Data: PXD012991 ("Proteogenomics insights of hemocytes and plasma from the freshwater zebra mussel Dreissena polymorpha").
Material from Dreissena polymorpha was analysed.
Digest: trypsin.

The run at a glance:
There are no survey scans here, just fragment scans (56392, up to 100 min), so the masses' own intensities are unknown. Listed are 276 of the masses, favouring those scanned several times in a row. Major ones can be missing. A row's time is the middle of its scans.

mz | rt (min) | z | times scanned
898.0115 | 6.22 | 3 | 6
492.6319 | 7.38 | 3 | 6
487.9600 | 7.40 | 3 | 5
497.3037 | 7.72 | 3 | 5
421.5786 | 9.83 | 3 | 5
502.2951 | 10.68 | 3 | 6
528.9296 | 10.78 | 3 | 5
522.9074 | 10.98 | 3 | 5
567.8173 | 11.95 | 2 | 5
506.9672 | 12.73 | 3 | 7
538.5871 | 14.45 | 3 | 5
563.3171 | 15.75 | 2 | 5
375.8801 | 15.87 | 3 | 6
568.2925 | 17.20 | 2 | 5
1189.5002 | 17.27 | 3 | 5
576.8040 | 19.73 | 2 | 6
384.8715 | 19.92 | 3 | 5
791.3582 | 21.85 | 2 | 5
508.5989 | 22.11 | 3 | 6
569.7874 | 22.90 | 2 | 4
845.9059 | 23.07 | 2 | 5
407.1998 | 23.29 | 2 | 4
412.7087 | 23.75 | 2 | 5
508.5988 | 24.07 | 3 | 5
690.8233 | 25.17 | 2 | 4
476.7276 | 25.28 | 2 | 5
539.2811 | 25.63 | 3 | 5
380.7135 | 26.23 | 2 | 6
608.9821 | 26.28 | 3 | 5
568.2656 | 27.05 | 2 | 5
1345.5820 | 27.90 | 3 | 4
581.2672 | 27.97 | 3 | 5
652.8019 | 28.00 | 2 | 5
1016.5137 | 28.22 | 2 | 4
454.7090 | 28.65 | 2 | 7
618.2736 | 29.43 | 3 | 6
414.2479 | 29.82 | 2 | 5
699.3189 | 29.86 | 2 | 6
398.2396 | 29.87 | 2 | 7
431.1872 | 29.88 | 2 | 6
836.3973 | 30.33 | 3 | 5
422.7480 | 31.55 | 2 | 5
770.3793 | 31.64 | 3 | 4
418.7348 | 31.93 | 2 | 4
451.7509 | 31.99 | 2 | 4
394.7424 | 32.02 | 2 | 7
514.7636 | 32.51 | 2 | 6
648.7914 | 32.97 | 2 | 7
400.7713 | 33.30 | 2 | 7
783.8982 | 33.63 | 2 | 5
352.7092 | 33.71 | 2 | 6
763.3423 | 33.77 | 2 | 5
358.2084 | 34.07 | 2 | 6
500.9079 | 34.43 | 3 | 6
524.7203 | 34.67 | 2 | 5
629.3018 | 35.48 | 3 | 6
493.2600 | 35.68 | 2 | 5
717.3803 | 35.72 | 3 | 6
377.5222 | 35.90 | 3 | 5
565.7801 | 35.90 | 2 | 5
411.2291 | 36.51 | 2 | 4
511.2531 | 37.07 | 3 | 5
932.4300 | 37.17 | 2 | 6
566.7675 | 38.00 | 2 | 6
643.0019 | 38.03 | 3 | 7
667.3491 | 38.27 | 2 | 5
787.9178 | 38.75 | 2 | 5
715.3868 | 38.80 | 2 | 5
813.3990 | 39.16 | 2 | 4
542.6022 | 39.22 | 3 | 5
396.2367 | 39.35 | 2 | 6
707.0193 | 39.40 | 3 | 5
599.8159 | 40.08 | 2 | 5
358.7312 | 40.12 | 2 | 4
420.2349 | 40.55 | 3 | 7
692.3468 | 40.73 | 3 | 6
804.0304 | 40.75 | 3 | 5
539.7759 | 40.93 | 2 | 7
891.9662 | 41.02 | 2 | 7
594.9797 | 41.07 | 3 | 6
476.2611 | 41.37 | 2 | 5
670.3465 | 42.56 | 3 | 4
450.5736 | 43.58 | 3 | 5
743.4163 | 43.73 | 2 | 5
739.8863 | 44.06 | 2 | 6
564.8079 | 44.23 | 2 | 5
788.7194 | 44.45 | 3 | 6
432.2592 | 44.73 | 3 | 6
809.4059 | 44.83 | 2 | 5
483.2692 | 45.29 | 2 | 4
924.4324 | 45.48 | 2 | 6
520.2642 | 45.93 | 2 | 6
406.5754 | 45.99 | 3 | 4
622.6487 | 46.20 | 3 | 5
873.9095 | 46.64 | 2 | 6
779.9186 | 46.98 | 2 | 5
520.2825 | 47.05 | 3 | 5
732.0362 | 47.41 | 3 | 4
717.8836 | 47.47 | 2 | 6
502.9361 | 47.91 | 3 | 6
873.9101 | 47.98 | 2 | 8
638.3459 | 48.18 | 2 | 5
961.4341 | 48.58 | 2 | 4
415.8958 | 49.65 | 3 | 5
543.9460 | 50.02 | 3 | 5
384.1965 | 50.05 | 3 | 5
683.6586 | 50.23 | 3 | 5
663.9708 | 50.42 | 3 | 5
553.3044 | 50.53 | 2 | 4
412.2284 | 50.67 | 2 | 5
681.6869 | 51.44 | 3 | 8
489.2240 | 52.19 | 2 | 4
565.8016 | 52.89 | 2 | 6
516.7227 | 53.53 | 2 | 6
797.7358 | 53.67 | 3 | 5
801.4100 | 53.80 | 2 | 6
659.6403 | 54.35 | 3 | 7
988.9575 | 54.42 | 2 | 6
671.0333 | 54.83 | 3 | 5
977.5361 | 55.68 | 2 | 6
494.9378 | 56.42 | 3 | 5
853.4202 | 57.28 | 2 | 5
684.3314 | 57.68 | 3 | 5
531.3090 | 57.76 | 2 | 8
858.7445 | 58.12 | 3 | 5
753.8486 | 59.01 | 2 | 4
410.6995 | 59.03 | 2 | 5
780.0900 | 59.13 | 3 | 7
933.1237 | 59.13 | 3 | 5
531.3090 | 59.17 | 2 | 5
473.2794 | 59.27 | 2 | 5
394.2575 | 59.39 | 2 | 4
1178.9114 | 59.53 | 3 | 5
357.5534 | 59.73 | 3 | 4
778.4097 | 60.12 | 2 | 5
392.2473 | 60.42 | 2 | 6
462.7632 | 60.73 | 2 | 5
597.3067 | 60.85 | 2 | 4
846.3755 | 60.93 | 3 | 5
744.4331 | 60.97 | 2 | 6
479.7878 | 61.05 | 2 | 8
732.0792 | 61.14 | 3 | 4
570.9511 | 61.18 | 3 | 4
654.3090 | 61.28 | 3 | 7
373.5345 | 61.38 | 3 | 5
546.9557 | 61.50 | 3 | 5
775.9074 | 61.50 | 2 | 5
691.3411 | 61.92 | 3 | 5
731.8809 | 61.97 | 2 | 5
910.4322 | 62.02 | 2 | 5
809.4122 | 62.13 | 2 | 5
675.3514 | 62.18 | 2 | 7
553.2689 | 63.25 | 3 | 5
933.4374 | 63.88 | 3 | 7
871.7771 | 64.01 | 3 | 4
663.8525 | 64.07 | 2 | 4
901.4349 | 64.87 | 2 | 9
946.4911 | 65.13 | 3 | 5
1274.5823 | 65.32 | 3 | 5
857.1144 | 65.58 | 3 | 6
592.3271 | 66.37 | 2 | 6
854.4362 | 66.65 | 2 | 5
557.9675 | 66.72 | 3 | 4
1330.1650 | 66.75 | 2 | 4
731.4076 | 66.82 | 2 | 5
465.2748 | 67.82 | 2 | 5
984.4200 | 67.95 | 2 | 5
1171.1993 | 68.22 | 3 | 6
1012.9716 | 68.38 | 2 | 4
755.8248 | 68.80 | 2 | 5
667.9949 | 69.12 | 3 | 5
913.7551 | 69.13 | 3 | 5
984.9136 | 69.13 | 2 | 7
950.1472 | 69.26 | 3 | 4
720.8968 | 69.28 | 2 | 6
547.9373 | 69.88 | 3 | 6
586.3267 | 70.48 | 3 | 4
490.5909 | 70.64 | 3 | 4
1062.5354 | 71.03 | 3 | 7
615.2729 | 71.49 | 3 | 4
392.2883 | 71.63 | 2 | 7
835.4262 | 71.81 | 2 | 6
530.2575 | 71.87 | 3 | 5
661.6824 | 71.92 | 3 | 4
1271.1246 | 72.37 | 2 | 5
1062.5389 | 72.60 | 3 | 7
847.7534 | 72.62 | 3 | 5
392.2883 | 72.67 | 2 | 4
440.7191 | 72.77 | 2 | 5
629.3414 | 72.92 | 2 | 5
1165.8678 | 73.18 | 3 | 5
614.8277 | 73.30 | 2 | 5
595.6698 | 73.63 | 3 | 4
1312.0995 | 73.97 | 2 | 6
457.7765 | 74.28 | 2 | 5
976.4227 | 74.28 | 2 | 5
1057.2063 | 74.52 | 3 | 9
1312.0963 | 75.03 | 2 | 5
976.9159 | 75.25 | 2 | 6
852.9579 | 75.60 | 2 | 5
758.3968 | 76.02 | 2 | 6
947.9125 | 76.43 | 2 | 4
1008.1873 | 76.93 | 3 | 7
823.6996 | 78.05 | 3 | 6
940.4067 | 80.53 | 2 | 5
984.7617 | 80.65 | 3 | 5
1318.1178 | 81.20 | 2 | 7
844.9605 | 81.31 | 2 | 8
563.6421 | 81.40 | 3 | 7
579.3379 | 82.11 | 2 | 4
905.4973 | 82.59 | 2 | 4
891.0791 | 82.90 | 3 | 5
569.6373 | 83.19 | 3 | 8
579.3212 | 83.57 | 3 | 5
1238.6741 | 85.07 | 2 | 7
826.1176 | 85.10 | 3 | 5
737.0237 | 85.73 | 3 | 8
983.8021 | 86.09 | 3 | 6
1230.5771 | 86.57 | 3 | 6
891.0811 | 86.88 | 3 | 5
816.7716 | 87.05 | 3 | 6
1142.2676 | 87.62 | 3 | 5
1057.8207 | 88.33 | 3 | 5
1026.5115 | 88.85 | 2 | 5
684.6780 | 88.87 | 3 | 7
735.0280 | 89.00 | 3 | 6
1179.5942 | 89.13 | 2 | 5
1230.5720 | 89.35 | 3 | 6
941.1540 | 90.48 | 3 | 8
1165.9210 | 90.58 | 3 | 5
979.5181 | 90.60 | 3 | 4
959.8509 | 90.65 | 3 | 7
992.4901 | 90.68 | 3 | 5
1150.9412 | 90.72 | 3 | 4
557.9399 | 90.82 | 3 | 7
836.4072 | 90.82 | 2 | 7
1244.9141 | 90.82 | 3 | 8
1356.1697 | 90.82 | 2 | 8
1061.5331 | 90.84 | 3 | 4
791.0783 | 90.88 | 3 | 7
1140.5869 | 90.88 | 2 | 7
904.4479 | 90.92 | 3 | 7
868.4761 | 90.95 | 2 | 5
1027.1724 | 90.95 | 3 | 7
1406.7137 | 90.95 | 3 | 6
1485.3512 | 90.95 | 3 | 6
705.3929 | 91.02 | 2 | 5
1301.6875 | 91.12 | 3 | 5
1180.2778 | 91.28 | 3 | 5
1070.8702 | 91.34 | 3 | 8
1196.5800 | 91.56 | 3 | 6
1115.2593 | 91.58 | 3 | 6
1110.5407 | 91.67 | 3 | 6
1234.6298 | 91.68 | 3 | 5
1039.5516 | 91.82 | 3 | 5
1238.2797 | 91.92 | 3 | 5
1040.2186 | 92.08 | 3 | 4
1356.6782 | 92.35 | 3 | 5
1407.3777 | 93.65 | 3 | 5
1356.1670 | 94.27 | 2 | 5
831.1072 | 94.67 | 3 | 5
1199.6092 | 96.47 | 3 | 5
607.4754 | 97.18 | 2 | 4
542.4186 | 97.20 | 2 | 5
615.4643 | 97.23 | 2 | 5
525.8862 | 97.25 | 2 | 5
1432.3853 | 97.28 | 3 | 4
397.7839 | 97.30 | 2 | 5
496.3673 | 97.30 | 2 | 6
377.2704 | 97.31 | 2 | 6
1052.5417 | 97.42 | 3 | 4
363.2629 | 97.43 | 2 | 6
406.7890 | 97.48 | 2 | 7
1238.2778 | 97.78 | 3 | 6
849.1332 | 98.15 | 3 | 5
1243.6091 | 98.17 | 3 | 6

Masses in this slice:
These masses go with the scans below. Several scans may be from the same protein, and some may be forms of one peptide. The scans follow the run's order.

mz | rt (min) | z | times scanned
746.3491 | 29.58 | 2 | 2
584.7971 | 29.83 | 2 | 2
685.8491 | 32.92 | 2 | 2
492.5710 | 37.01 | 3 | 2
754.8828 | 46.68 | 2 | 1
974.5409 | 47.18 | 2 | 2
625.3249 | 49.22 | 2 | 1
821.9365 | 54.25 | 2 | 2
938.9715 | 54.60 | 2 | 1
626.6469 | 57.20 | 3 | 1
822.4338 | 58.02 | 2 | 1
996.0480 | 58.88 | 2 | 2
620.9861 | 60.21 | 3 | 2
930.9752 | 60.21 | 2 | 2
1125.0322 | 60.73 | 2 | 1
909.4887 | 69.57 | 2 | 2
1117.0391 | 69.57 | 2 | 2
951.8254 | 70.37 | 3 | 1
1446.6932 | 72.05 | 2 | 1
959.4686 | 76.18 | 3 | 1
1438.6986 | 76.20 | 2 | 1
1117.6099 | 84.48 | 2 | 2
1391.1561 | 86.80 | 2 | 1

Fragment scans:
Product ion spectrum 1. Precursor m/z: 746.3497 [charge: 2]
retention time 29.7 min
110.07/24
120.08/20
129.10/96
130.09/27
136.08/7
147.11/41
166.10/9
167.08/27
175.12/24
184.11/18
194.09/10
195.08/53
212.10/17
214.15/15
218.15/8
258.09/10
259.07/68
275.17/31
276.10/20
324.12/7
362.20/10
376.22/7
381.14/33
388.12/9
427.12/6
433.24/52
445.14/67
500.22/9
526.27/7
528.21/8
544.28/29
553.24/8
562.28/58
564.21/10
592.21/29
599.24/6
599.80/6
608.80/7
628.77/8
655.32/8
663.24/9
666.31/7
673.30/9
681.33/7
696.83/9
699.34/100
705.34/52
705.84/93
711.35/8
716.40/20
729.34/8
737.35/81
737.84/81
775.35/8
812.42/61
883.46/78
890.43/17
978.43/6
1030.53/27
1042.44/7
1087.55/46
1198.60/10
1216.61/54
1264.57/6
Match: QM(ox)EGFALHEGTGAK
Confidence in the match: 0.99
From: Alpha-2-macroglobulin (DPMN_107739, A0A9D4K7I7)
Assignments: 110.07 = immonium H, 120.08 = immonium F, 129.10 = y1-H2O, 130.09 = y1-NH3, 147.11 = y1, 212.10 = b2-CH4SO, 218.15 = y2, 258.09 = b2-H2O, 259.07 = b2-NH3, 275.17 = y3, 276.10 = b2, 376.22 = y4, 388.12 = b3-NH3, 433.24 = y5, 445.14 = b4-NH3, 544.28 = y11++, 562.28 = y6, 592.21 = b5-NH3, 599.80 = y12-H2O++, 608.80 = y12++, 628.77 = b12-H2O++, 663.24 = b6-NH3, 673.30 = b13++, 681.33 = y7-H2O, 699.34 = y7, 737.35 = prec-H2O++, 737.84 = prec-NH3++, 775.35 = b7-H2O, 812.42 = y8, 883.46 = y9, 1030.53 = y10, 1042.44 = b9-NH3, 1087.55 = y11, 1198.60 = y12-H2O, 1216.61 = y12

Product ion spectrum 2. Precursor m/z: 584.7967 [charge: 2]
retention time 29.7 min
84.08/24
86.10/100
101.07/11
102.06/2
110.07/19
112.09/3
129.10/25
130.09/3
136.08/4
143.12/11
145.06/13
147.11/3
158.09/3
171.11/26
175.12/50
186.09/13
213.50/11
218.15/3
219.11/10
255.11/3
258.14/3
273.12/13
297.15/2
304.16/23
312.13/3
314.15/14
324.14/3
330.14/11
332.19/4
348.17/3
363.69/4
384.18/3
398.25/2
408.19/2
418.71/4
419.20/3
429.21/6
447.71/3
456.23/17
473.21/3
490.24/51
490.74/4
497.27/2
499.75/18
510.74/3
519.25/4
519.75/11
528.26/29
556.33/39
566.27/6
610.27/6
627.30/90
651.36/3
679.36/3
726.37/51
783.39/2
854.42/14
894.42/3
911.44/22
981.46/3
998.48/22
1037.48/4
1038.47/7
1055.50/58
Match: IGSGQVHWER
Confidence in the match: 0.99
From: Alpha-2-macroglobulin (DPMN_107739, A0A9D4K7I7)
Assignments: 86.10 = immonium L/I, 101.07 = immonium Q, 102.06 = immonium E, 110.07 = immonium H, 112.09 = immonium R-NH3, 143.12 = a2, 145.06 = int. GS, 158.09 = y1-NH3, 171.11 = b2, 175.12 = y1, 186.09 = int. GQ, 255.11 = int. SGQ-H2O, 258.14 = b3, 273.12 = int. SGQ, 297.15 = b4-H2O, 304.16 = y2, 324.14 = int. HW, 330.14 = int. GSGQ, 363.69 = y5++, 418.71 = y6-H2O++, 419.20 = y6-NH3++, 447.71 = y7-NH3++, 456.23 = y7++, 473.21 = y3-NH3, 490.24 = y3, 490.74 = y8-H2O++, 499.75 = y8++, 519.25 = y9-H2O++, 519.75 = y9-NH3++, 528.26 = y9++, 610.27 = y4-NH3, 627.30 = y4, 651.36 = a7, 679.36 = b7, 726.37 = y5, 854.42 = y6, 894.42 = y7-NH3, 911.44 = y7, 981.46 = y8-NH3, 998.48 = y8, 1037.48 = y9-H2O, 1038.47 = y9-NH3, 1055.50 = y9

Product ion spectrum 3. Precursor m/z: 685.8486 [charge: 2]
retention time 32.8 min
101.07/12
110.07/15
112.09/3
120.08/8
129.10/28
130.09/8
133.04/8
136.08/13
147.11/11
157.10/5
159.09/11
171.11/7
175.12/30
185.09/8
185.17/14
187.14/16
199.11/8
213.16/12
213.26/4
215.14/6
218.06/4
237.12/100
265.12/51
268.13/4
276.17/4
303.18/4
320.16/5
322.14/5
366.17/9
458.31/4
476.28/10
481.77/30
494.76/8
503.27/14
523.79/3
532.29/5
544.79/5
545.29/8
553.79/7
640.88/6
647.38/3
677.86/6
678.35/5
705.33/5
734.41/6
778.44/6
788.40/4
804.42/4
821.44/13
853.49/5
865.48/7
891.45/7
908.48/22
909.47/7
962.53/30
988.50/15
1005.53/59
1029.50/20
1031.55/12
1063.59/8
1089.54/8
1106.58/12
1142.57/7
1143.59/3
Match: TYTPSSSK(carb)SLTR
Confidence in the match: 0.85
From: Alpha-2-macroglobulin (DPMN_107739, A0A9D4K7I7)
Assignments: 112.09 = immonium R-NH3, 136.08 = immonium Y, 157.10 = int. PS-CO, 171.11 = int. TP-CO, 175.12 = y1, 185.09 = int. PS, 187.14 = int. LT-CO, 199.11 = int. TP, 215.14 = int. LT, 237.12 = a2, 265.12 = b2, 276.17 = y2, 366.17 = b3, 476.28 = y4, 494.76 = y9-NH3++, 503.27 = y9++, 544.79 = y10-H2O++, 545.29 = y10-NH3++, 553.79 = y10++, 647.38 = y5, 734.41 = y6, 804.42 = y7-NH3, 821.44 = y7, 891.45 = y8-NH3, 908.48 = y8, 988.50 = y9-NH3, 1005.53 = y9, 1089.54 = y10-NH3, 1106.58 = y10

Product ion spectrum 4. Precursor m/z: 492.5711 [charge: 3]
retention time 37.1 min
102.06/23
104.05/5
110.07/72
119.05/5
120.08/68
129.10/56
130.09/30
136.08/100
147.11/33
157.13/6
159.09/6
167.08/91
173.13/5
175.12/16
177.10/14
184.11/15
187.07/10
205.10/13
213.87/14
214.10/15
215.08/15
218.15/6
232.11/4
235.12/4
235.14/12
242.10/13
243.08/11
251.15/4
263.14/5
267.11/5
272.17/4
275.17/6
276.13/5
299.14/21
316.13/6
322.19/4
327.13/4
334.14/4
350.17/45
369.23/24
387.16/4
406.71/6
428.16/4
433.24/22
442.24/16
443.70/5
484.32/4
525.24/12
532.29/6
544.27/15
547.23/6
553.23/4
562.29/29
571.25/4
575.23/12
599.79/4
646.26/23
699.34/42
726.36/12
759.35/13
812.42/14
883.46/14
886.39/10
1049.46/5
Against scan 1, this peptide measures about 15.99 Da lighter. Recurring here: scan 1's y2, y3, y5, y6, y7, y8, y9 and y11++.
Match: QMEGFALHEGTGAK
Confidence in the match: 0.99
From: Alpha-2-macroglobulin (DPMN_107739, A0A9D4K7I7)
Assignments: 102.06 = immonium E, 104.05 = immonium M, 110.07 = immonium H, 120.08 = immonium F, 129.10 = y1-H2O, 130.09 = y1-NH3, 147.11 = y1, 177.10 = int. GF-CO, 187.07 = int. EG, 205.10 = int. GF, 218.15 = y2, 232.11 = a2, 242.10 = b2-H2O, 243.08 = b2-NH3, 251.15 = int. LH, 267.11 = int. HE, 275.17 = y3, 276.13 = int. GFA, 316.13 = int. EGF-H2O, 322.19 = int. ALH, 334.14 = int. EGF, 350.17 = y7++, 406.71 = y8++, 428.16 = b4-H2O, 433.24 = y5, 442.24 = y9++, 544.27 = y11++, 562.29 = y6, 575.23 = b5-H2O, 599.79 = y12-H2O++, 646.26 = b6-H2O, 699.34 = y7, 759.35 = b7-H2O, 812.42 = y8, 883.46 = y9
Probably mixed in: YYVYC(cam)GHYPPR, charge 3, m/z 492.22; its peaks: 175.12 = y1, 272.17 = y2, 327.13 = b2, 369.23 = y3, 532.29 = y4, 726.36 = y6, 1049.46 = y8

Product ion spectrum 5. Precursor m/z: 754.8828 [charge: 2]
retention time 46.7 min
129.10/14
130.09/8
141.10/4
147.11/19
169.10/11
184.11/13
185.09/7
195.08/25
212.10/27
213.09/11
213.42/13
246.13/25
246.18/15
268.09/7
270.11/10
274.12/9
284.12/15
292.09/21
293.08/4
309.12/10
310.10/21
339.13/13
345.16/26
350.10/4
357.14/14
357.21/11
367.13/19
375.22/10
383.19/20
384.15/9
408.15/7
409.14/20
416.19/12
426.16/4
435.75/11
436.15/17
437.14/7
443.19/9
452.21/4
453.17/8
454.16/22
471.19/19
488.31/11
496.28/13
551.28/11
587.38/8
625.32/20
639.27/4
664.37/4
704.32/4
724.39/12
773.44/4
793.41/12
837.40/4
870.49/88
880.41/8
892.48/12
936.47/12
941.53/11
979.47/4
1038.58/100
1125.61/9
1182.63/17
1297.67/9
Match: NPDGSPAPGEVIEVK
Confidence in the match: 0.99
From: Alpha-2-macroglobulin (DPMN_107739, A0A9D4K7I7)
Assignments: 129.10 = y1-H2O, 130.09 = y1-NH3, 141.10 = int. PA-CO, 147.11 = y1, 169.10 = int. PA, 184.11 = a2, 185.09 = int. SP, 195.08 = b2-NH3, 212.10 = b2, 213.09 = int. PD, 246.18 = y2, 270.11 = int. PDG, 284.12 = int. PGE, 309.12 = b3-H2O, 310.10 = b3-NH3, 357.14 = int. PDGS, 357.21 = y3-H2O, 367.13 = b4-NH3, 375.22 = y3, 383.19 = int. PGEV, 384.15 = b4, 435.75 = y8++, 443.19 = a5, 452.21 = int. PAPGE, 453.17 = b5-H2O, 454.16 = b5-NH3, 471.19 = b5, 488.31 = y4, 496.28 = int. PGEVI, 551.28 = int. PAPGEV, 587.38 = y5, 625.32 = int. PGEVIE, 639.27 = b7, 773.44 = y7, 870.49 = y8, 941.53 = y9, 1038.58 = y10, 1125.61 = y11, 1182.63 = y12, 1297.67 = y13

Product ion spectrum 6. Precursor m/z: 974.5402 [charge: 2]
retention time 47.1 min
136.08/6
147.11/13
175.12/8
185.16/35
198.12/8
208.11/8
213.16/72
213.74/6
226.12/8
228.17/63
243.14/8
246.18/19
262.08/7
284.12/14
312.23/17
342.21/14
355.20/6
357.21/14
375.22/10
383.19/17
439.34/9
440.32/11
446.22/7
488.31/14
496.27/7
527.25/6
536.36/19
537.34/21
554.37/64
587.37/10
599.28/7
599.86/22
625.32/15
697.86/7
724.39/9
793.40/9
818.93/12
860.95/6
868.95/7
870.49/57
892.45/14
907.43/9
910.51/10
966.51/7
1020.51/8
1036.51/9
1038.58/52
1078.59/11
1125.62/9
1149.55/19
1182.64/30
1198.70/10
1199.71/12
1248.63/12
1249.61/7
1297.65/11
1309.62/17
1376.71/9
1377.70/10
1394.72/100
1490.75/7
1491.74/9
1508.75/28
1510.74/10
Compared with scan 5, this peptide measures about 439.31 Da heavier. The peaks in common include that scan's y3, y4, y5, y8, y10, y11, y12 and y13. Shifted by that mass: scan 5's b5 to 910.51 (b9 here), b7 to 1078.59 (b11 here).
Match: VIVKNPDGSPAPGEVIEVK
Confidence in the match: 0.99
From: Alpha-2-macroglobulin (DPMN_107739, A0A9D4K7I7)
Assignments: 147.11 = y1, 185.16 = a2, 213.16 = b2, 226.12 = int. APG, 228.17 = y2-H2O, 243.14 = int. KN, 246.18 = y2, 284.12 = int. PGE, 312.23 = b3, 342.21 = int. VKN, 357.21 = y3-H2O, 375.22 = y3, 383.19 = int. PGEV, 440.32 = b4, 488.31 = y4, 496.27 = int. PGEVI, 536.36 = b5-H2O, 537.34 = b5-NH3, 554.37 = b5, 587.37 = y5, 625.32 = int. PGEVIE, 697.86 = y14++, 818.93 = y16++, 870.49 = y8, 910.51 = b9, 1038.58 = y10, 1078.59 = b11, 1125.62 = y11, 1182.64 = y12, 1297.65 = y13, 1376.71 = y14-H2O, 1377.70 = y14-NH3, 1394.72 = y14, 1490.75 = y15-H2O, 1491.74 = y15-NH3, 1508.75 = y15

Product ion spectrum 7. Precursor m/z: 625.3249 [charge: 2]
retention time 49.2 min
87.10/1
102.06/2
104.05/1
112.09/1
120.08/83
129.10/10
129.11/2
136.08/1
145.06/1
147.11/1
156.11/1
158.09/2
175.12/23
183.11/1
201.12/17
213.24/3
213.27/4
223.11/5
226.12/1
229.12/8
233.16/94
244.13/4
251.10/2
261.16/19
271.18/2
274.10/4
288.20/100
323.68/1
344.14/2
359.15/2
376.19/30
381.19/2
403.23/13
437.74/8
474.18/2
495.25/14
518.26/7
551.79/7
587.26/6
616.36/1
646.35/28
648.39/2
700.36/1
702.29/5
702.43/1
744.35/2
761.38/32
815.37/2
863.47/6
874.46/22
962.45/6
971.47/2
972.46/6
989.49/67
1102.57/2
Match: FIDIDKDDLR
Confidence in the match: 0.99
From: Alpha-2-macroglobulin (DPMN_107739, A0A9D4K7I7)
Assignments: 112.09 = immonium R-NH3, 120.08 = immonium F, 129.11 = immonium R, 158.09 = y1-NH3, 175.12 = y1, 201.12 = int. ID-CO, 229.12 = int. ID, 233.16 = a2, 244.13 = int. DK, 261.16 = b2, 271.18 = y2-NH3, 288.20 = y2, 323.68 = y5++, 344.14 = int. DID, 359.15 = int. DKD, 376.19 = b3, 381.19 = y6++, 403.23 = y3, 437.74 = y7++, 474.18 = int. DKDD, 495.25 = y8++, 518.26 = y4, 551.79 = y9++, 646.35 = y5, 744.35 = y6-NH3, 761.38 = y6, 874.46 = y7, 962.45 = b8, 971.47 = y8-H2O, 972.46 = y8-NH3, 989.49 = y8, 1102.57 = y9

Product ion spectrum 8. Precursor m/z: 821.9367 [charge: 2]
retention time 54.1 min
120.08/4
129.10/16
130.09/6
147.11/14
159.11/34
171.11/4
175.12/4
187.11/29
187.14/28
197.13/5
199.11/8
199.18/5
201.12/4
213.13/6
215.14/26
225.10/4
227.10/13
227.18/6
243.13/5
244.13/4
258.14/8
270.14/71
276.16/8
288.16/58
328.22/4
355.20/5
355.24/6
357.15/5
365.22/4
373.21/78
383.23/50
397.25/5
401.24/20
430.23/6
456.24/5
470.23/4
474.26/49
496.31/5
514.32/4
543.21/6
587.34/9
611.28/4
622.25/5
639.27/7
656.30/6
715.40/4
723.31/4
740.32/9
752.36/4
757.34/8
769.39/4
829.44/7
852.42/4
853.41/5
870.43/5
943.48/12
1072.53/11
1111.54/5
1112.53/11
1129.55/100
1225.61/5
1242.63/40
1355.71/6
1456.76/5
Match: SVTLLGENNQITPEK
Confidence in the match: 0.99
From: Alpha-2-macroglobulin (DPMN_107739, A0A9D4K7I7)
Assignments: 129.10 = y1-H2O, 130.09 = y1-NH3, 147.11 = y1, 159.11 = a2, 171.11 = int. LG, 187.11 = b2, 187.14 = int. TL-CO, 197.13 = int. TL-H2O, 199.11 = int. TP, 199.18 = int. LL-CO, 201.12 = int. VT, 215.14 = int. TL, 227.10 = int. PE, 227.18 = int. LL, 258.14 = y2-H2O, 270.14 = b3-H2O, 276.16 = y2, 288.16 = b3, 328.22 = int. TLL, 355.20 = y3-H2O, 357.15 = int. NNQ, 373.21 = y3, 383.23 = b4-H2O, 401.24 = b4, 456.24 = y4-H2O, 470.23 = int. NNQI, 474.26 = y4, 496.31 = b5-H2O, 514.32 = b5, 587.34 = y5, 715.40 = y6, 829.44 = y7, 943.48 = y8, 1072.53 = y9, 1111.54 = y10-H2O, 1112.53 = y10-NH3, 1129.55 = y10, 1225.61 = y11-NH3, 1242.63 = y11, 1355.71 = y12, 1456.76 = y13

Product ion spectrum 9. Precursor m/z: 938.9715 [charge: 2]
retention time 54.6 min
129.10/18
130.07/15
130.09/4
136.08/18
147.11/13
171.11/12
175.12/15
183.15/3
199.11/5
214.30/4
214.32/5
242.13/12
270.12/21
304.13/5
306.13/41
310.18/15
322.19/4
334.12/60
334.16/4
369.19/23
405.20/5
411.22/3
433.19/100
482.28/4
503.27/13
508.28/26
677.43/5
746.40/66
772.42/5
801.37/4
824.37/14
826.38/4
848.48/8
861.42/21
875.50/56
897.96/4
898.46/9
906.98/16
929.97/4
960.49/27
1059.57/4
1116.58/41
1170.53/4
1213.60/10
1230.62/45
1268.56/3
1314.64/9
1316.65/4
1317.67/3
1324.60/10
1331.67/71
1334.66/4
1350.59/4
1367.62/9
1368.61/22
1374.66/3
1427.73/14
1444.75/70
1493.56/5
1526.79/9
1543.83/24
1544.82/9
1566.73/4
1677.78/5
Match: M(ox)WVLTNGVVDSRPC(cam)VK
Confidence in the match: 0.99
From: Alpha-2-macroglobulin (DPMN_107739, A0A9D4K7I7)
Assignments: 129.10 = y1-H2O, 130.09 = y1-NH3, 147.11 = y1, 270.12 = b2-CH4SO, 306.13 = a2, 334.12 = b2, 369.19 = b3-CH4SO, 405.20 = a3, 433.19 = b3, 503.27 = y4, 746.40 = y6, 772.42 = y14++, 861.42 = y7, 906.98 = prec-CH4SO++, 929.97 = prec-H2O++, 960.49 = y8, 1059.57 = y9, 1116.58 = y10, 1213.60 = y11-NH3, 1230.62 = y11, 1314.64 = y12-NH3, 1331.67 = y12, 1427.73 = y13-NH3, 1444.75 = y13, 1526.79 = y14-NH3, 1543.83 = y14

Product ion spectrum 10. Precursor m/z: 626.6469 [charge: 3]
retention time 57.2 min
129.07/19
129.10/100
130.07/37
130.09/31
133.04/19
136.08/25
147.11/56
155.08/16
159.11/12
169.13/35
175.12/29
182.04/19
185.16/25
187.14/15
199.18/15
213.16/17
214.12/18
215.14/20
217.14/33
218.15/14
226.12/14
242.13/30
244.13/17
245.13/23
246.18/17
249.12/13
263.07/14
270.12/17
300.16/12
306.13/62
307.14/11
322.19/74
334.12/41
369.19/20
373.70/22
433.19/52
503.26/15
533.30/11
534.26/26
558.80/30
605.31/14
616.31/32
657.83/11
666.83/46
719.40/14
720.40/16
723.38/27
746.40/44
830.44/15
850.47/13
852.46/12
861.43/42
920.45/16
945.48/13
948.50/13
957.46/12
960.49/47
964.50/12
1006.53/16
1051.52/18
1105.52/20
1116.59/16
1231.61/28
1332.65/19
Relative to scan 9, the neutral mass is about 0.99 Da heavier. Shared peaks include scan 9's b2, b3, y1, y4, y6, y7, y8 and y10. Moved by the same mass: scan 9's y11 to 1231.61, y12 to 1332.65.
Match: M(ox)WVLTN(deam)GVVDSRPC(cam)VK
Confidence in the match: 0.98
From: Alpha-2-macroglobulin (DPMN_107739, A0A9D4K7I7)
Assignments: 129.10 = y1-H2O, 130.09 = y1-NH3, 133.04 = immonium C(cam), 147.11 = y1, 185.16 = int. VL-CO, 187.14 = int. LT-CO, 213.16 = int. VL, 215.14 = int. LT, 246.18 = y2, 270.12 = b2-CH4SO, 306.13 = a2, 334.12 = b2, 369.19 = b3-CH4SO, 373.70 = y6++, 433.19 = b3, 503.26 = y4, 558.80 = y10++, 605.31 = prec-CH4SO+++, 616.31 = y11++, 657.83 = y12-H2O++, 666.83 = y12++, 723.38 = y13++, 746.40 = y6, 861.43 = y7, 960.49 = y8, 1116.59 = y10, 1231.61 = y11, 1332.65 = y12

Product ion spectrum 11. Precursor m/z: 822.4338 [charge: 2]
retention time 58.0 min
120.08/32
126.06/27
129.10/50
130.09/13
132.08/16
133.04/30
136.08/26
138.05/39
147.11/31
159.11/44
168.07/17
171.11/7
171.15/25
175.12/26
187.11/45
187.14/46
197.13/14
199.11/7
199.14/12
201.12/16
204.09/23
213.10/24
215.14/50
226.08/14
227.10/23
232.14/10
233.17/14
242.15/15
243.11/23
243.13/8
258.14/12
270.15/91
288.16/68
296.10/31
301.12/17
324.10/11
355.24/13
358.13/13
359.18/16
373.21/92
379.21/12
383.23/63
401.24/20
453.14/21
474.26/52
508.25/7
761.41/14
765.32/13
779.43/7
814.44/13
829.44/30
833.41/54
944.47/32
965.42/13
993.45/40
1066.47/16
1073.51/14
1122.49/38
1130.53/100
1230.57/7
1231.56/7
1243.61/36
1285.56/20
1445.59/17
Relative to scan 8, the neutral mass is about 0.99 Da heavier. The peaks in common include that scan's b2, b3, b4, y1, y3, y4 and y7. Shifted by that mass: scan 8's y8 to 944.47, y9 to 1073.51, y10 to 1130.53, y11 to 1243.61.
Match: SVTLLGEN(deam)NQITPEK
Confidence in the match: 0.90
Also possible: SVTLLGENN(deam)QITPEK - 0.05
From: Alpha-2-macroglobulin (DPMN_107739, A0A9D4K7I7)
Assignments, assuming the first: 129.10 = y1-H2O, 130.09 = y1-NH3, 147.11 = y1, 159.11 = a2, 171.11 = int. LG, 187.11 = b2, 187.14 = int. TL-CO, 197.13 = int. TL-H2O, 199.11 = int. TP, 201.12 = int. VT, 215.14 = int. TL, 227.10 = int. PE, 242.15 = int. QI, 243.11 = int. NQ, 258.14 = y2-H2O, 270.15 = b3-H2O, 288.16 = b3, 358.13 = int. N(deam)NQ, 373.21 = y3, 383.23 = b4-H2O, 401.24 = b4, 474.26 = y4, 829.44 = y7, 944.47 = y8, 1073.51 = y9, 1130.53 = y10, 1243.61 = y11

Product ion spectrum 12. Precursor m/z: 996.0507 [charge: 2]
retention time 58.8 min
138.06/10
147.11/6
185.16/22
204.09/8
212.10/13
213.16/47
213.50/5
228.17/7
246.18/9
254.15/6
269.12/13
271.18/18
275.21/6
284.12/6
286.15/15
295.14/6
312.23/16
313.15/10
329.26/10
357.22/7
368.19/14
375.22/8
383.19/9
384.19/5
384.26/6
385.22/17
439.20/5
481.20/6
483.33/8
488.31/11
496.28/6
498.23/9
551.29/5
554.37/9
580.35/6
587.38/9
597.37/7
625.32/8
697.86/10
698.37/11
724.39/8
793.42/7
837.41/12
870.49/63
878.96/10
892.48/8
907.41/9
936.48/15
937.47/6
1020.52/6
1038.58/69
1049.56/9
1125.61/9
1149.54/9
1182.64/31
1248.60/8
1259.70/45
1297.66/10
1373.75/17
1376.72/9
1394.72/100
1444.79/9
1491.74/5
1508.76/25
Relative to scan 6, this peptide measures about 43.02 Da heavier. Shared peaks include that scan's y8, y10, y11, y12, y13, y14, y14++ and y15. Moved by the same mass: scan 6's b5 to 597.37.
Match: VIVK(carb)NPDGSPAPGEVIEVK
Confidence in the match: 0.90
From: Alpha-2-macroglobulin (DPMN_107739, A0A9D4K7I7)
Assignments: 147.11 = y1, 185.16 = a2, 212.10 = int. NP, 213.16 = b2, 228.17 = y2-H2O, 246.18 = y2, 271.18 = int. VK(carb), 284.12 = int. PGE, 286.15 = int. K(carb)N, 312.23 = b3, 313.15 = int. GSPA, 357.22 = y3-H2O, 375.22 = y3, 383.19 = int. PGEV, 384.26 = int. IVK(carb), 385.22 = int. VK(carb)N, 483.33 = b4, 488.31 = y4, 496.28 = int. PGEVI, 498.23 = int. K(carb)NPD, 551.29 = int. PAPGEV, 580.35 = b5-NH3, 587.38 = y5, 597.37 = b5, 697.86 = y14++, 698.37 = y14++ 13C, 870.49 = y8, 936.48 = b9-NH3, 1038.58 = y10, 1125.61 = y11, 1182.64 = y12, 1297.66 = y13, 1376.72 = y14-H2O, 1394.72 = y14, 1491.74 = y15-NH3, 1508.76 = y15

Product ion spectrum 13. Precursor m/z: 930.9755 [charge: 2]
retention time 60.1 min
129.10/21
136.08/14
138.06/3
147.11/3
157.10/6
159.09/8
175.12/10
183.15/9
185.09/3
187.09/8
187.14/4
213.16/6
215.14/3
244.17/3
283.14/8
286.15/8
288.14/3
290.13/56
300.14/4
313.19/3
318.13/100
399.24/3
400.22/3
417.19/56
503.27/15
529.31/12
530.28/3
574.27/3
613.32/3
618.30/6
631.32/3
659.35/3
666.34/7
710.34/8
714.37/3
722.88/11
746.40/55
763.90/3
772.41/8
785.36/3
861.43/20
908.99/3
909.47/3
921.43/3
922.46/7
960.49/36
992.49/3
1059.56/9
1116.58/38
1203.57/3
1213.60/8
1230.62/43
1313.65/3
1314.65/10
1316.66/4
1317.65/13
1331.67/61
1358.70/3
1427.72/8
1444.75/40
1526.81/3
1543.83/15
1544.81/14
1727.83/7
Compared with scan 9, the neutral mass is about 15.99 Da lighter. The peaks in common include that scan's y8, y9, y10, y11, y12, y13, y14 and y14++. Moved by the same mass: that scan's b2 to 318.13, b3 to 417.19.
Match: MWVLTNGVVDSRPC(cam)VK
Confidence in the match: 0.99
From: Alpha-2-macroglobulin (DPMN_107739, A0A9D4K7I7)
Assignments: 129.10 = y1-H2O, 147.11 = y1, 157.10 = int. GV, 159.09 = immonium W, 187.14 = int. LT-CO, 213.16 = int. VL, 215.14 = int. LT, 286.15 = int. WV, 290.13 = a2, 318.13 = b2, 399.24 = int. WVL, 417.19 = b3, 503.27 = y4, 530.28 = b4, 613.32 = b5-H2O, 631.32 = b5, 666.34 = y12++, 714.37 = y13-NH3++, 722.88 = y13++, 746.40 = y6, 763.90 = y14-NH3++, 772.41 = y14++, 785.36 = b7-NH3, 861.43 = y7, 922.46 = prec-NH3++, 960.49 = y8, 1059.56 = y9, 1116.58 = y10, 1213.60 = y11-NH3, 1230.62 = y11, 1313.65 = y12-H2O, 1314.65 = y12-NH3, 1331.67 = y12, 1358.70 = b12, 1427.72 = y13-NH3, 1444.75 = y13, 1526.81 = y14-NH3, 1543.83 = y14

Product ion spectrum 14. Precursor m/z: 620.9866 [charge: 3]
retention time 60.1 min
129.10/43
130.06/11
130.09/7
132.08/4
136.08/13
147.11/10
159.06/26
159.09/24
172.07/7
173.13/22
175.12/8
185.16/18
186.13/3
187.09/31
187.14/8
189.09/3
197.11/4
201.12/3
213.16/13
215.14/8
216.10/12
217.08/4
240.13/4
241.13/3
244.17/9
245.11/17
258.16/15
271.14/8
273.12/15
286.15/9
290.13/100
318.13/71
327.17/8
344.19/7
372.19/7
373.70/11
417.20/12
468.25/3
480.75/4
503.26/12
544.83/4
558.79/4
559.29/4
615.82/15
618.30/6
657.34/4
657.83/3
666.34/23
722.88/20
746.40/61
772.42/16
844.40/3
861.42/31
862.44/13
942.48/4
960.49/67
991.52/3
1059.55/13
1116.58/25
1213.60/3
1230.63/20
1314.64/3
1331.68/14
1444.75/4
The same neutral mass as scan 13, at another charge and at about the same time. Shared peaks include scan 13's y9, y10, y11, y12, y12++, y13, y13++ and y14++.
Match: MWVLTNGVVDSRPC(cam)VK
Confidence in the match: 0.99
From: Alpha-2-macroglobulin (DPMN_107739, A0A9D4K7I7)
Assignments: 129.10 = y1-H2O, 130.09 = y1-NH3, 147.11 = y1, 159.09 = immonium W, 172.07 = int. NG, 185.16 = int. VL-CO, 187.14 = int. LT-CO, 213.16 = int. VL, 215.14 = int. LT, 216.10 = int. TN, 258.16 = int. WV-CO, 271.14 = int. NGV, 273.12 = int. TNG, 286.15 = int. WV, 290.13 = a2, 318.13 = b2, 372.19 = int. TNGV, 373.70 = y6++, 417.20 = b3, 480.75 = y8++, 503.26 = y4, 558.79 = y10++, 559.29 = y10++ 13C, 615.82 = y11++, 657.34 = y12-H2O++, 657.83 = y12-NH3++, 666.34 = y12++, 722.88 = y13++, 746.40 = y6, 772.42 = y14++, 844.40 = y7-NH3, 861.42 = y7, 942.48 = y8-H2O, 960.49 = y8, 1059.55 = y9, 1116.58 = y10, 1213.60 = y11-NH3, 1230.63 = y11, 1314.64 = y12-NH3, 1331.68 = y12, 1444.75 = y13

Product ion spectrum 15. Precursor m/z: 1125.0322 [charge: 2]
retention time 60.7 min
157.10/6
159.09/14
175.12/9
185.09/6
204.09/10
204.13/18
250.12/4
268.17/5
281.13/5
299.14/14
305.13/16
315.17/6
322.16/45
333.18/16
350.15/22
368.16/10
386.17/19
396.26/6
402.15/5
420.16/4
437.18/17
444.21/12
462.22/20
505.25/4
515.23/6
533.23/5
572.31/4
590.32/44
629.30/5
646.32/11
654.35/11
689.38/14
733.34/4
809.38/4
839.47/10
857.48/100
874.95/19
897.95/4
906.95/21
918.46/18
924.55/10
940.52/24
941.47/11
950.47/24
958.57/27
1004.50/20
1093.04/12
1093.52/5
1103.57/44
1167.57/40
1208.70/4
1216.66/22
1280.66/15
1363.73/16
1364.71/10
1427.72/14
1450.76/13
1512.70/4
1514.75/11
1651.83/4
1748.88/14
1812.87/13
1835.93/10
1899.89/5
Match: WYSPSNSFIYM(ox)PAVKEEGK
Confidence in the match: 0.99
From: Alpha-2-macroglobulin (DPMN_107739, A0A9D4K7I7)
Assignments: 157.10 = int. SP-CO, 159.09 = immonium W, 185.09 = int. SP, 204.13 = y2, 268.17 = int. PAV, 281.13 = int. PSN-H2O, 299.14 = int. PSN, 315.17 = y3-H2O, 322.16 = a2, 333.18 = y3, 350.15 = b2, 386.17 = int. SPSN, 396.26 = int. PAVK, 437.18 = b3, 444.21 = y4-H2O, 462.22 = y4, 533.23 = int. PSNSF, 572.31 = y5-H2O, 590.32 = y5, 646.32 = int. PSNSFI, 654.35 = int. PAVKEE, 689.38 = y6, 839.47 = y8-H2O, 857.48 = y8, 874.95 = y16-CH4SO++, 897.95 = y16-H2O++, 906.95 = y16++, 918.46 = y17-CH4SO++, 941.47 = y17-H2O++, 950.47 = y17++, 1004.50 = y9, 1093.04 = prec-CH4SO++, 1103.57 = y10-CH4SO, 1167.57 = y10, 1216.66 = y11-CH4SO, 1280.66 = y11, 1363.73 = y12-CH4SO, 1427.72 = y12, 1450.76 = y13-CH4SO, 1514.75 = y13, 1651.83 = y15-CH4SO, 1748.88 = y16-CH4SO, 1812.87 = y16, 1899.89 = y17

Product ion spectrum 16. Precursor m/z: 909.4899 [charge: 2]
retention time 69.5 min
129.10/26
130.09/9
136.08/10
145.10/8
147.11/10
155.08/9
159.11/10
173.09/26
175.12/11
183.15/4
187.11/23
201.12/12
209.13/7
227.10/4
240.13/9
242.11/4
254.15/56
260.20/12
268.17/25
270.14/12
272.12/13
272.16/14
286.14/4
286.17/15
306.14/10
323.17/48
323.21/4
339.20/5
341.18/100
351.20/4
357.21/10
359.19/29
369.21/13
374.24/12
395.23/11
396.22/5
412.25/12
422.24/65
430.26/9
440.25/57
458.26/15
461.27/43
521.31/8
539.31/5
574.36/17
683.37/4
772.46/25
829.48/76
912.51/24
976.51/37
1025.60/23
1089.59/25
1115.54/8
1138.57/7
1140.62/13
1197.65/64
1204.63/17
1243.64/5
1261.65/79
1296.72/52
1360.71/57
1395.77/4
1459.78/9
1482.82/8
Match: ATVSVVGDIM(ox)GPTLSNLK
Confidence in the match: 0.99
From: Alpha-2-macroglobulin (DPMN_107739, A0A9D4K7I7)
Assignments: 129.10 = y1-H2O, 130.09 = y1-NH3, 145.10 = a2, 147.11 = y1, 155.08 = b2-H2O, 159.11 = int. VS-CO, 173.09 = b2, 187.11 = int. VS, 201.12 = int. TV, 254.15 = b3-H2O, 260.20 = y2, 268.17 = int. VSV-H2O, 272.12 = int. VGD, 272.16 = b3, 286.14 = int. GDI, 286.17 = int. VSV, 341.18 = b4-H2O, 357.21 = y3-NH3, 359.19 = b4, 369.21 = int. GPTL, 374.24 = y3, 430.26 = a5, 440.25 = b5-H2O, 458.26 = b5, 461.27 = y4, 539.31 = b6-H2O, 574.36 = y5, 772.46 = y7, 829.48 = y8, 912.51 = y9-CH4SO, 976.51 = y9, 1025.60 = y10-CH4SO, 1089.59 = y10, 1140.62 = y11-CH4SO, 1197.65 = y12-CH4SO, 1204.63 = y11, 1243.64 = y12-H2O, 1261.65 = y12, 1296.72 = y13-CH4SO, 1360.71 = y13, 1459.78 = y14, 1482.82 = y15-CH4SO

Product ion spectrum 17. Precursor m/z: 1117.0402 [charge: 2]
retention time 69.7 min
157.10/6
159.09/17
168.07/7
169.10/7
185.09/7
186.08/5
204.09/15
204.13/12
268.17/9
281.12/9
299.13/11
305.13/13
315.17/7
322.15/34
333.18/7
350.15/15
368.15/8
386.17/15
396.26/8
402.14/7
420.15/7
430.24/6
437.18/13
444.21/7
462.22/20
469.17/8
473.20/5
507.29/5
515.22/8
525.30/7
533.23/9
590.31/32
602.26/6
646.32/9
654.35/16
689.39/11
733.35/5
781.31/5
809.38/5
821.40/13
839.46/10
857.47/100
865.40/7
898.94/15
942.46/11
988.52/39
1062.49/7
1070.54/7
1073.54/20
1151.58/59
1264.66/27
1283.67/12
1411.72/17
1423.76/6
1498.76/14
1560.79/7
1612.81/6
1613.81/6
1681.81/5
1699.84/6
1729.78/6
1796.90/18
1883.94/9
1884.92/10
Relative to scan 15, this peptide measures about 15.98 Da lighter. Shared peaks include scan 15's b2, b3, y2, y3, y4, y5, y6 and y8. Shifted by that mass: scan 15's y9 to 988.52, y10 to 1151.58, y11 to 1264.66, y12 to 1411.72, y13 to 1498.76.
Match: WYSPSNSFIYMPAVKEEGK
Confidence in the match: 0.99
From: Alpha-2-macroglobulin (DPMN_107739, A0A9D4K7I7)
Assignments: 157.10 = int. SP-CO, 159.09 = immonium W, 169.10 = int. PA, 185.09 = int. SP, 204.13 = y2, 268.17 = int. PAV, 281.12 = int. PSN-H2O, 299.13 = int. PSN, 315.17 = y3-H2O, 322.15 = a2, 333.18 = y3, 350.15 = b2, 386.17 = int. SPSN, 396.26 = int. PAVK, 437.18 = b3, 444.21 = y4-H2O, 462.22 = y4, 525.30 = int. PAVKE, 533.23 = int. PSNSF, 590.31 = y5, 646.32 = int. PSNSFI, 654.35 = int. PAVKEE, 689.39 = y6, 839.46 = y8-H2O, 857.47 = y8, 898.94 = y16++, 942.46 = y17++, 988.52 = y9, 1151.58 = y10, 1264.66 = y11, 1411.72 = y12, 1498.76 = y13, 1612.81 = y14, 1613.81 = y14 13C, 1681.81 = y15-H2O, 1699.84 = y15, 1796.90 = y16, 1883.94 = y17

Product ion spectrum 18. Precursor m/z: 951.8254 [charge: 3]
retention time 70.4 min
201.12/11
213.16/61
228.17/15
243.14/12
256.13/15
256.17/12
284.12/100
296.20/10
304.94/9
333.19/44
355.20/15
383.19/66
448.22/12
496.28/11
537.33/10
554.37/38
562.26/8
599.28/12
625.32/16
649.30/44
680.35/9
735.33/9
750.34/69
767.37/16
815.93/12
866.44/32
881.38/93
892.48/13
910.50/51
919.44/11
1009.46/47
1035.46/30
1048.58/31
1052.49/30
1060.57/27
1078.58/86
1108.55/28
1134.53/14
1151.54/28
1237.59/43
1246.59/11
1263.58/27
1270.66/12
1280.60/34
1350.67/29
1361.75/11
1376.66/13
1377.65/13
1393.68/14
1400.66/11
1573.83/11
Relative to scan 6, this peptide measures about 905.39 Da heavier. The peaks in common include that scan's b2, b5, b9 and b11. Moved by the same mass: scan 6's y1 to 1052.49 (y8 here), y3 to 1280.60 (y10 here), y4 to 1393.68 (y11 here).
Match: VIVKNPDGSPAPGEVIEVK(carb)MTSNDWK
Confidence in the match: 0.90
From: Alpha-2-macroglobulin (DPMN_107739, A0A9D4K7I7)
Assignments: 213.16 = b2, 228.17 = int. VK, 243.14 = int. IE, 256.13 = int. SPA, 284.12 = int. PGE, 333.19 = y2, 383.19 = int. PGEV, 448.22 = y3, 496.28 = int. PGEVI, 537.33 = b5-NH3, 554.37 = b5, 562.26 = y4, 625.32 = int. PGEVIE, 649.30 = y5, 750.34 = y6, 881.38 = y7, 892.48 = b9-H2O, 910.50 = b9, 1035.46 = y8-NH3, 1052.49 = y8, 1060.57 = b11-H2O, 1078.58 = b11, 1134.53 = y9-NH3, 1151.54 = y9, 1263.58 = y10-NH3, 1280.60 = y10, 1376.66 = y11-NH3, 1377.65 = y11-NH3 13C, 1393.68 = y11

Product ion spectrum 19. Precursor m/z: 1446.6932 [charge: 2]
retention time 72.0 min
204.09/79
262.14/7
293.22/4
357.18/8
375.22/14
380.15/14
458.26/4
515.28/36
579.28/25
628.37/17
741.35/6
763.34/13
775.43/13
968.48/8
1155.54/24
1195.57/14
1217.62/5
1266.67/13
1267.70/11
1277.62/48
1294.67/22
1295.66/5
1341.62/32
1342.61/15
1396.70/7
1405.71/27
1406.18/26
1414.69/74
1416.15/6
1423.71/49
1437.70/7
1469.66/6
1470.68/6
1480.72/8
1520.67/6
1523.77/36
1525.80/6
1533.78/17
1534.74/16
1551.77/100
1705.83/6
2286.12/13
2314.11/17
Match: EARPGTELNLNVEGAPGSTC(cam)FIGM(ox)LDK
Confidence in the match: 0.90
From: Alpha-2-macroglobulin (DPMN_107739, A0A9D4K7I7)
Assignments: 262.14 = y2, 357.18 = b3, 375.22 = y3, 515.28 = y5-CH4SO, 579.28 = y5, 628.37 = y6-CH4SO, 741.35 = b7, 775.43 = y7-CH4SO, 968.48 = b9, 1266.67 = a12, 1277.62 = b12-NH3, 1294.67 = b12, 1341.62 = y12, 1405.71 = b13-H2O, 1414.69 = prec-CH4SO++, 1423.71 = b13, 1437.70 = prec-H2O++, 1469.66 = y14, 1470.68 = y14 13C, 1480.72 = b14, 1523.77 = a15, 1533.78 = b15-H2O, 1534.74 = b15-NH3, 1551.77 = b15, 1705.83 = b17, 2286.12 = a22, 2314.11 = b22

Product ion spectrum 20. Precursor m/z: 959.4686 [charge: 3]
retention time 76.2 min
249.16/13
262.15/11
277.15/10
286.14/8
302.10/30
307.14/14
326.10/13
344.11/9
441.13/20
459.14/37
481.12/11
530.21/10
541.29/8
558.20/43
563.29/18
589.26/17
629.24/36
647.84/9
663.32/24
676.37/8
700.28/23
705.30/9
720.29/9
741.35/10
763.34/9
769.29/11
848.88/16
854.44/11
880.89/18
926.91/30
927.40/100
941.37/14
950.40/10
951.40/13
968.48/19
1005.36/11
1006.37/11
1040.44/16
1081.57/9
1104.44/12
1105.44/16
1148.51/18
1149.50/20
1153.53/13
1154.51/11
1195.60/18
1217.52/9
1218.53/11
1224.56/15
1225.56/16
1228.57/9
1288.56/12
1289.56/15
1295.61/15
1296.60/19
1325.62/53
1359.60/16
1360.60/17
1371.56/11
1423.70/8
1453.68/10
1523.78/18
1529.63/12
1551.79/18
Compared with scan 19, this peptide measures about 15.99 Da lighter. Recurring here: that scan's b7, b9, b13 and b15. Moved by the same mass: scan 19's y5 to 563.29, y12 to 1325.62, y14 to 1453.68.
Match: EARPGTELNLNVEGAPGSTC(cam)FIGMLDK
Confidence in the match: 0.90
From: Alpha-2-macroglobulin (DPMN_107739, A0A9D4K7I7)
Assignments: 286.14 = int. VEG, 541.29 = b10++, 563.29 = y5, 647.84 = b12++, 663.32 = y12++, 676.37 = y6, 741.35 = b7, 854.44 = b8, 968.48 = b9, 1081.57 = b10, 1153.53 = y10-H2O, 1154.51 = y10-NH3, 1195.60 = b11, 1228.57 = y11, 1325.62 = y12, 1423.70 = b13, 1453.68 = y14, 1523.78 = a15, 1551.79 = b15

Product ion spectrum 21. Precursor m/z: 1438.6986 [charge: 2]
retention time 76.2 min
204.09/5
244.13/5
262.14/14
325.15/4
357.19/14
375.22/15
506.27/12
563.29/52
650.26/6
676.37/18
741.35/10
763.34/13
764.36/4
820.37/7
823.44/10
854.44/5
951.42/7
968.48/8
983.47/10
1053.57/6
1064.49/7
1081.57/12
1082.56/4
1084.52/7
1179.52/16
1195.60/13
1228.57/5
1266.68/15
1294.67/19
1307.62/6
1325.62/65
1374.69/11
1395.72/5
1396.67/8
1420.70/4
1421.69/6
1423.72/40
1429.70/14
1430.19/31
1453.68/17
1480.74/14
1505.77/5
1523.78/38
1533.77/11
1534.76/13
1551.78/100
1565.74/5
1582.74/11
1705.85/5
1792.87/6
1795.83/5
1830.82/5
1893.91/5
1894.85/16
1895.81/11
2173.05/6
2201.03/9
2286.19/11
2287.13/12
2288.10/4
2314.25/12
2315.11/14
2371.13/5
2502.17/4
Same neutral mass as scan 20, in a different charge state and at about the same time. Shared peaks include scan 20's b11, b13, b15, y5, y6, y11, y12 and y14.
Match: EARPGTELNLNVEGAPGSTC(cam)FIGMLDK
Confidence in the match: 0.99
From: Alpha-2-macroglobulin (DPMN_107739, A0A9D4K7I7)
Assignments: 244.13 = y2-H2O, 262.14 = y2, 357.19 = b3, 375.22 = y3, 506.27 = y4, 563.29 = y5, 650.26 = int. PGSTC(cam)F, 676.37 = y6, 741.35 = b7, 823.44 = y7, 854.44 = b8, 968.48 = b9, 983.47 = y8, 1053.57 = a10, 1081.57 = b10, 1084.52 = y9, 1195.60 = b11, 1228.57 = y11, 1266.68 = a12, 1294.67 = b12, 1307.62 = y12-H2O, 1325.62 = y12, 1395.72 = a13, 1396.67 = y13, 1423.72 = b13, 1429.70 = prec-H2O++, 1430.19 = prec-NH3++, 1453.68 = y14, 1480.74 = b14, 1523.78 = a15, 1533.77 = b15-H2O, 1534.76 = b15-NH3, 1551.78 = b15, 1582.74 = y15, 1705.85 = b17, 1792.87 = b18, 1795.83 = y17, 1893.91 = b19, 2201.03 = b21, 2371.13 = b23, 2502.17 = b24

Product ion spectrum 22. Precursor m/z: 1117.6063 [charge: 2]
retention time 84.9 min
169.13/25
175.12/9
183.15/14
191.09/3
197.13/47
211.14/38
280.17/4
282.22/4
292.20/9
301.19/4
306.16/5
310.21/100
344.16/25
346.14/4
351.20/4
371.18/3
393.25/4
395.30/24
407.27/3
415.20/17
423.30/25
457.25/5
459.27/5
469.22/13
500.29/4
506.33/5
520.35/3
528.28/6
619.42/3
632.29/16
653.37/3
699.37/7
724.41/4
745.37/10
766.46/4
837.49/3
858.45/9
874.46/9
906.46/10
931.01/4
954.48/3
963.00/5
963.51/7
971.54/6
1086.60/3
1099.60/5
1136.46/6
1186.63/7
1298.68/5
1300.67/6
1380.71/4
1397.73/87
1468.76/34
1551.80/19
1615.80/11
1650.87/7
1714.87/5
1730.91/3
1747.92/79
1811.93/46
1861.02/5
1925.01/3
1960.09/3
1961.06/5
Match: IPVLPVM(ox)APNSQLLLYYMR
Confidence in the match: 0.99
From: Alpha-2-macroglobulin (DPMN_107739, A0A9D4K7I7)
Assignments: 169.13 = int. PV-CO, 175.12 = y1, 183.15 = a2, 197.13 = int. PV, 211.14 = b2, 282.22 = a3, 292.20 = b3-H2O, 306.16 = y2, 310.21 = b3, 344.16 = int. PVM(ox), 395.30 = a4, 407.27 = int. PVLP, 415.20 = int. PVM(ox)A, 423.30 = b4, 457.25 = int. LPVM(ox), 469.22 = y3, 506.33 = int. PVLPV, 520.35 = b5, 619.42 = b6, 632.29 = y4, 653.37 = int. PVLPVM(ox), 699.37 = y11++, 745.37 = y5, 766.46 = b7, 837.49 = b8, 858.45 = y6, 874.46 = y15-CH4SO++, 906.46 = y15++, 931.01 = y16-CH4SO++, 963.00 = y16++, 963.51 = y16++ 13C, 971.54 = y7, 1099.60 = y8, 1186.63 = y9, 1300.67 = y10, 1380.71 = y11-NH3, 1397.73 = y11, 1468.76 = y12, 1551.80 = y13-CH4SO, 1615.80 = y13, 1650.87 = y14-CH4SO, 1714.87 = y14, 1747.92 = y15-CH4SO, 1811.93 = y15, 1861.02 = y16-CH4SO, 1925.01 = y16

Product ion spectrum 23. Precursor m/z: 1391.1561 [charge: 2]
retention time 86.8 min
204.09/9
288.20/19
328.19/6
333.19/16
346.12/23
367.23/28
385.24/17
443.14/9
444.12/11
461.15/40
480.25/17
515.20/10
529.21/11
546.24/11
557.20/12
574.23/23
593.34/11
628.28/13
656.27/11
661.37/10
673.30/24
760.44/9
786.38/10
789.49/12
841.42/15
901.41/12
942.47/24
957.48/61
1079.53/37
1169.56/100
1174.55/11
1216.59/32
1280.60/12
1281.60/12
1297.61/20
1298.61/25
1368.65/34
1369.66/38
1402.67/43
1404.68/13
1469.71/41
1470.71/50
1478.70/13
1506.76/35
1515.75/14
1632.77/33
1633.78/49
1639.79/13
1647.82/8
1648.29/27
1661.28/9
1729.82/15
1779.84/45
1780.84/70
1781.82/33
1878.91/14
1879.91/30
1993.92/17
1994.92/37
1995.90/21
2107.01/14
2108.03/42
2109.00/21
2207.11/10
Match: C(cam)GQDLVLDVFYTAQVDSNYIFSAR
Confidence in the match: 0.90
From: Alpha-2-macroglobulin (DPMN_107739, A0A9D4K7I7)
Assignments: 328.19 = int. DLV, 333.19 = y3, 346.12 = b3, 443.14 = b4-H2O, 444.12 = b4-NH3, 461.15 = b4, 480.25 = y4, 546.24 = a5, 557.20 = b5-NH3, 574.23 = b5, 593.34 = y5, 656.27 = b6-NH3, 673.30 = b6, 786.38 = b7, 901.41 = b8, 957.48 = y8, 1781.82 = y15, 2109.00 = y18

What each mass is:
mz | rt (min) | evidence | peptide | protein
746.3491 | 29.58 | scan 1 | QM(ox)EGFALHEGTGAK | Alpha-2-macroglobulin (A0A9D4K7I7)
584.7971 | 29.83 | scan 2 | IGSGQVHWER | Alpha-2-macroglobulin (A0A9D4K7I7)
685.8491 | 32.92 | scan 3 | TYTPSSSK(carb)SLTR | Alpha-2-macroglobulin (A0A9D4K7I7)
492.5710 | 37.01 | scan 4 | QMEGFALHEGTGAK | Alpha-2-macroglobulin (A0A9D4K7I7)
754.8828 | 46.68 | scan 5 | NPDGSPAPGEVIEVK | Alpha-2-macroglobulin (A0A9D4K7I7)
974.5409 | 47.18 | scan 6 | VIVKNPDGSPAPGEVIEVK | Alpha-2-macroglobulin (A0A9D4K7I7)
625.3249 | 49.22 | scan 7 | FIDIDKDDLR | Alpha-2-macroglobulin (A0A9D4K7I7)
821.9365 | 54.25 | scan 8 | SVTLLGENNQITPEK | Alpha-2-macroglobulin (A0A9D4K7I7)
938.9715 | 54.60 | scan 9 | M(ox)WVLTNGVVDSRPC(cam)VK | Alpha-2-macroglobulin (A0A9D4K7I7)
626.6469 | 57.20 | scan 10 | M(ox)WVLTN(deam)GVVDSRPC(cam)VK | Alpha-2-macroglobulin (A0A9D4K7I7)
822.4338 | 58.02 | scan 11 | SVTLLGEN(deam)NQITPEK (site uncertain) | Alpha-2-macroglobulin (A0A9D4K7I7)
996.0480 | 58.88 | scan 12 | VIVK(carb)NPDGSPAPGEVIEVK | Alpha-2-macroglobulin (A0A9D4K7I7)
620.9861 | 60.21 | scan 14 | MWVLTNGVVDSRPC(cam)VK | Alpha-2-macroglobulin (A0A9D4K7I7)
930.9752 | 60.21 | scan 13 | MWVLTNGVVDSRPC(cam)VK | Alpha-2-macroglobulin (A0A9D4K7I7)
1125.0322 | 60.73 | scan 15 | WYSPSNSFIYM(ox)PAVKEEGK | Alpha-2-macroglobulin (A0A9D4K7I7)
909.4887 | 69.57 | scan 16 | ATVSVVGDIM(ox)GPTLSNLK | Alpha-2-macroglobulin (A0A9D4K7I7)
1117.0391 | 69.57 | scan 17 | WYSPSNSFIYMPAVKEEGK | Alpha-2-macroglobulin (A0A9D4K7I7)
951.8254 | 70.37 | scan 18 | VIVKNPDGSPAPGEVIEVK(carb)MTSNDWK | Alpha-2-macroglobulin (A0A9D4K7I7)
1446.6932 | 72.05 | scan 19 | EARPGTELNLNVEGAPGSTC(cam)FIGM(ox)LDK | Alpha-2-macroglobulin (A0A9D4K7I7)
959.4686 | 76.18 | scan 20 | EARPGTELNLNVEGAPGSTC(cam)FIGMLDK | Alpha-2-macroglobulin (A0A9D4K7I7)
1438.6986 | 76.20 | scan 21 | EARPGTELNLNVEGAPGSTC(cam)FIGMLDK | Alpha-2-macroglobulin (A0A9D4K7I7)
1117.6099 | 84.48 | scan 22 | IPVLPVM(ox)APNSQLLLYYMR | Alpha-2-macroglobulin (A0A9D4K7I7)
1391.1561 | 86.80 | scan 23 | C(cam)GQDLVLDVFYTAQVDSNYIFSAR | Alpha-2-macroglobulin (A0A9D4K7I7)

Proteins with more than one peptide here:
- Scans 1, 2, 3, 4, 5, 6, 7, 8, 9, 10, 11, 12, 13, 14, 15, 16, 17, 18, 19, 20, 21, 22 and 23: 14 peptides of Alpha-2-macroglobulin (DPMN_107739, A0A9D4K7I7). These scans cover residues 394-419, 474-528, 662-680, 710-751, 811-826, 974-987, 1091-1108, 1201-1210 and 1320-1329 of its 1786 residues.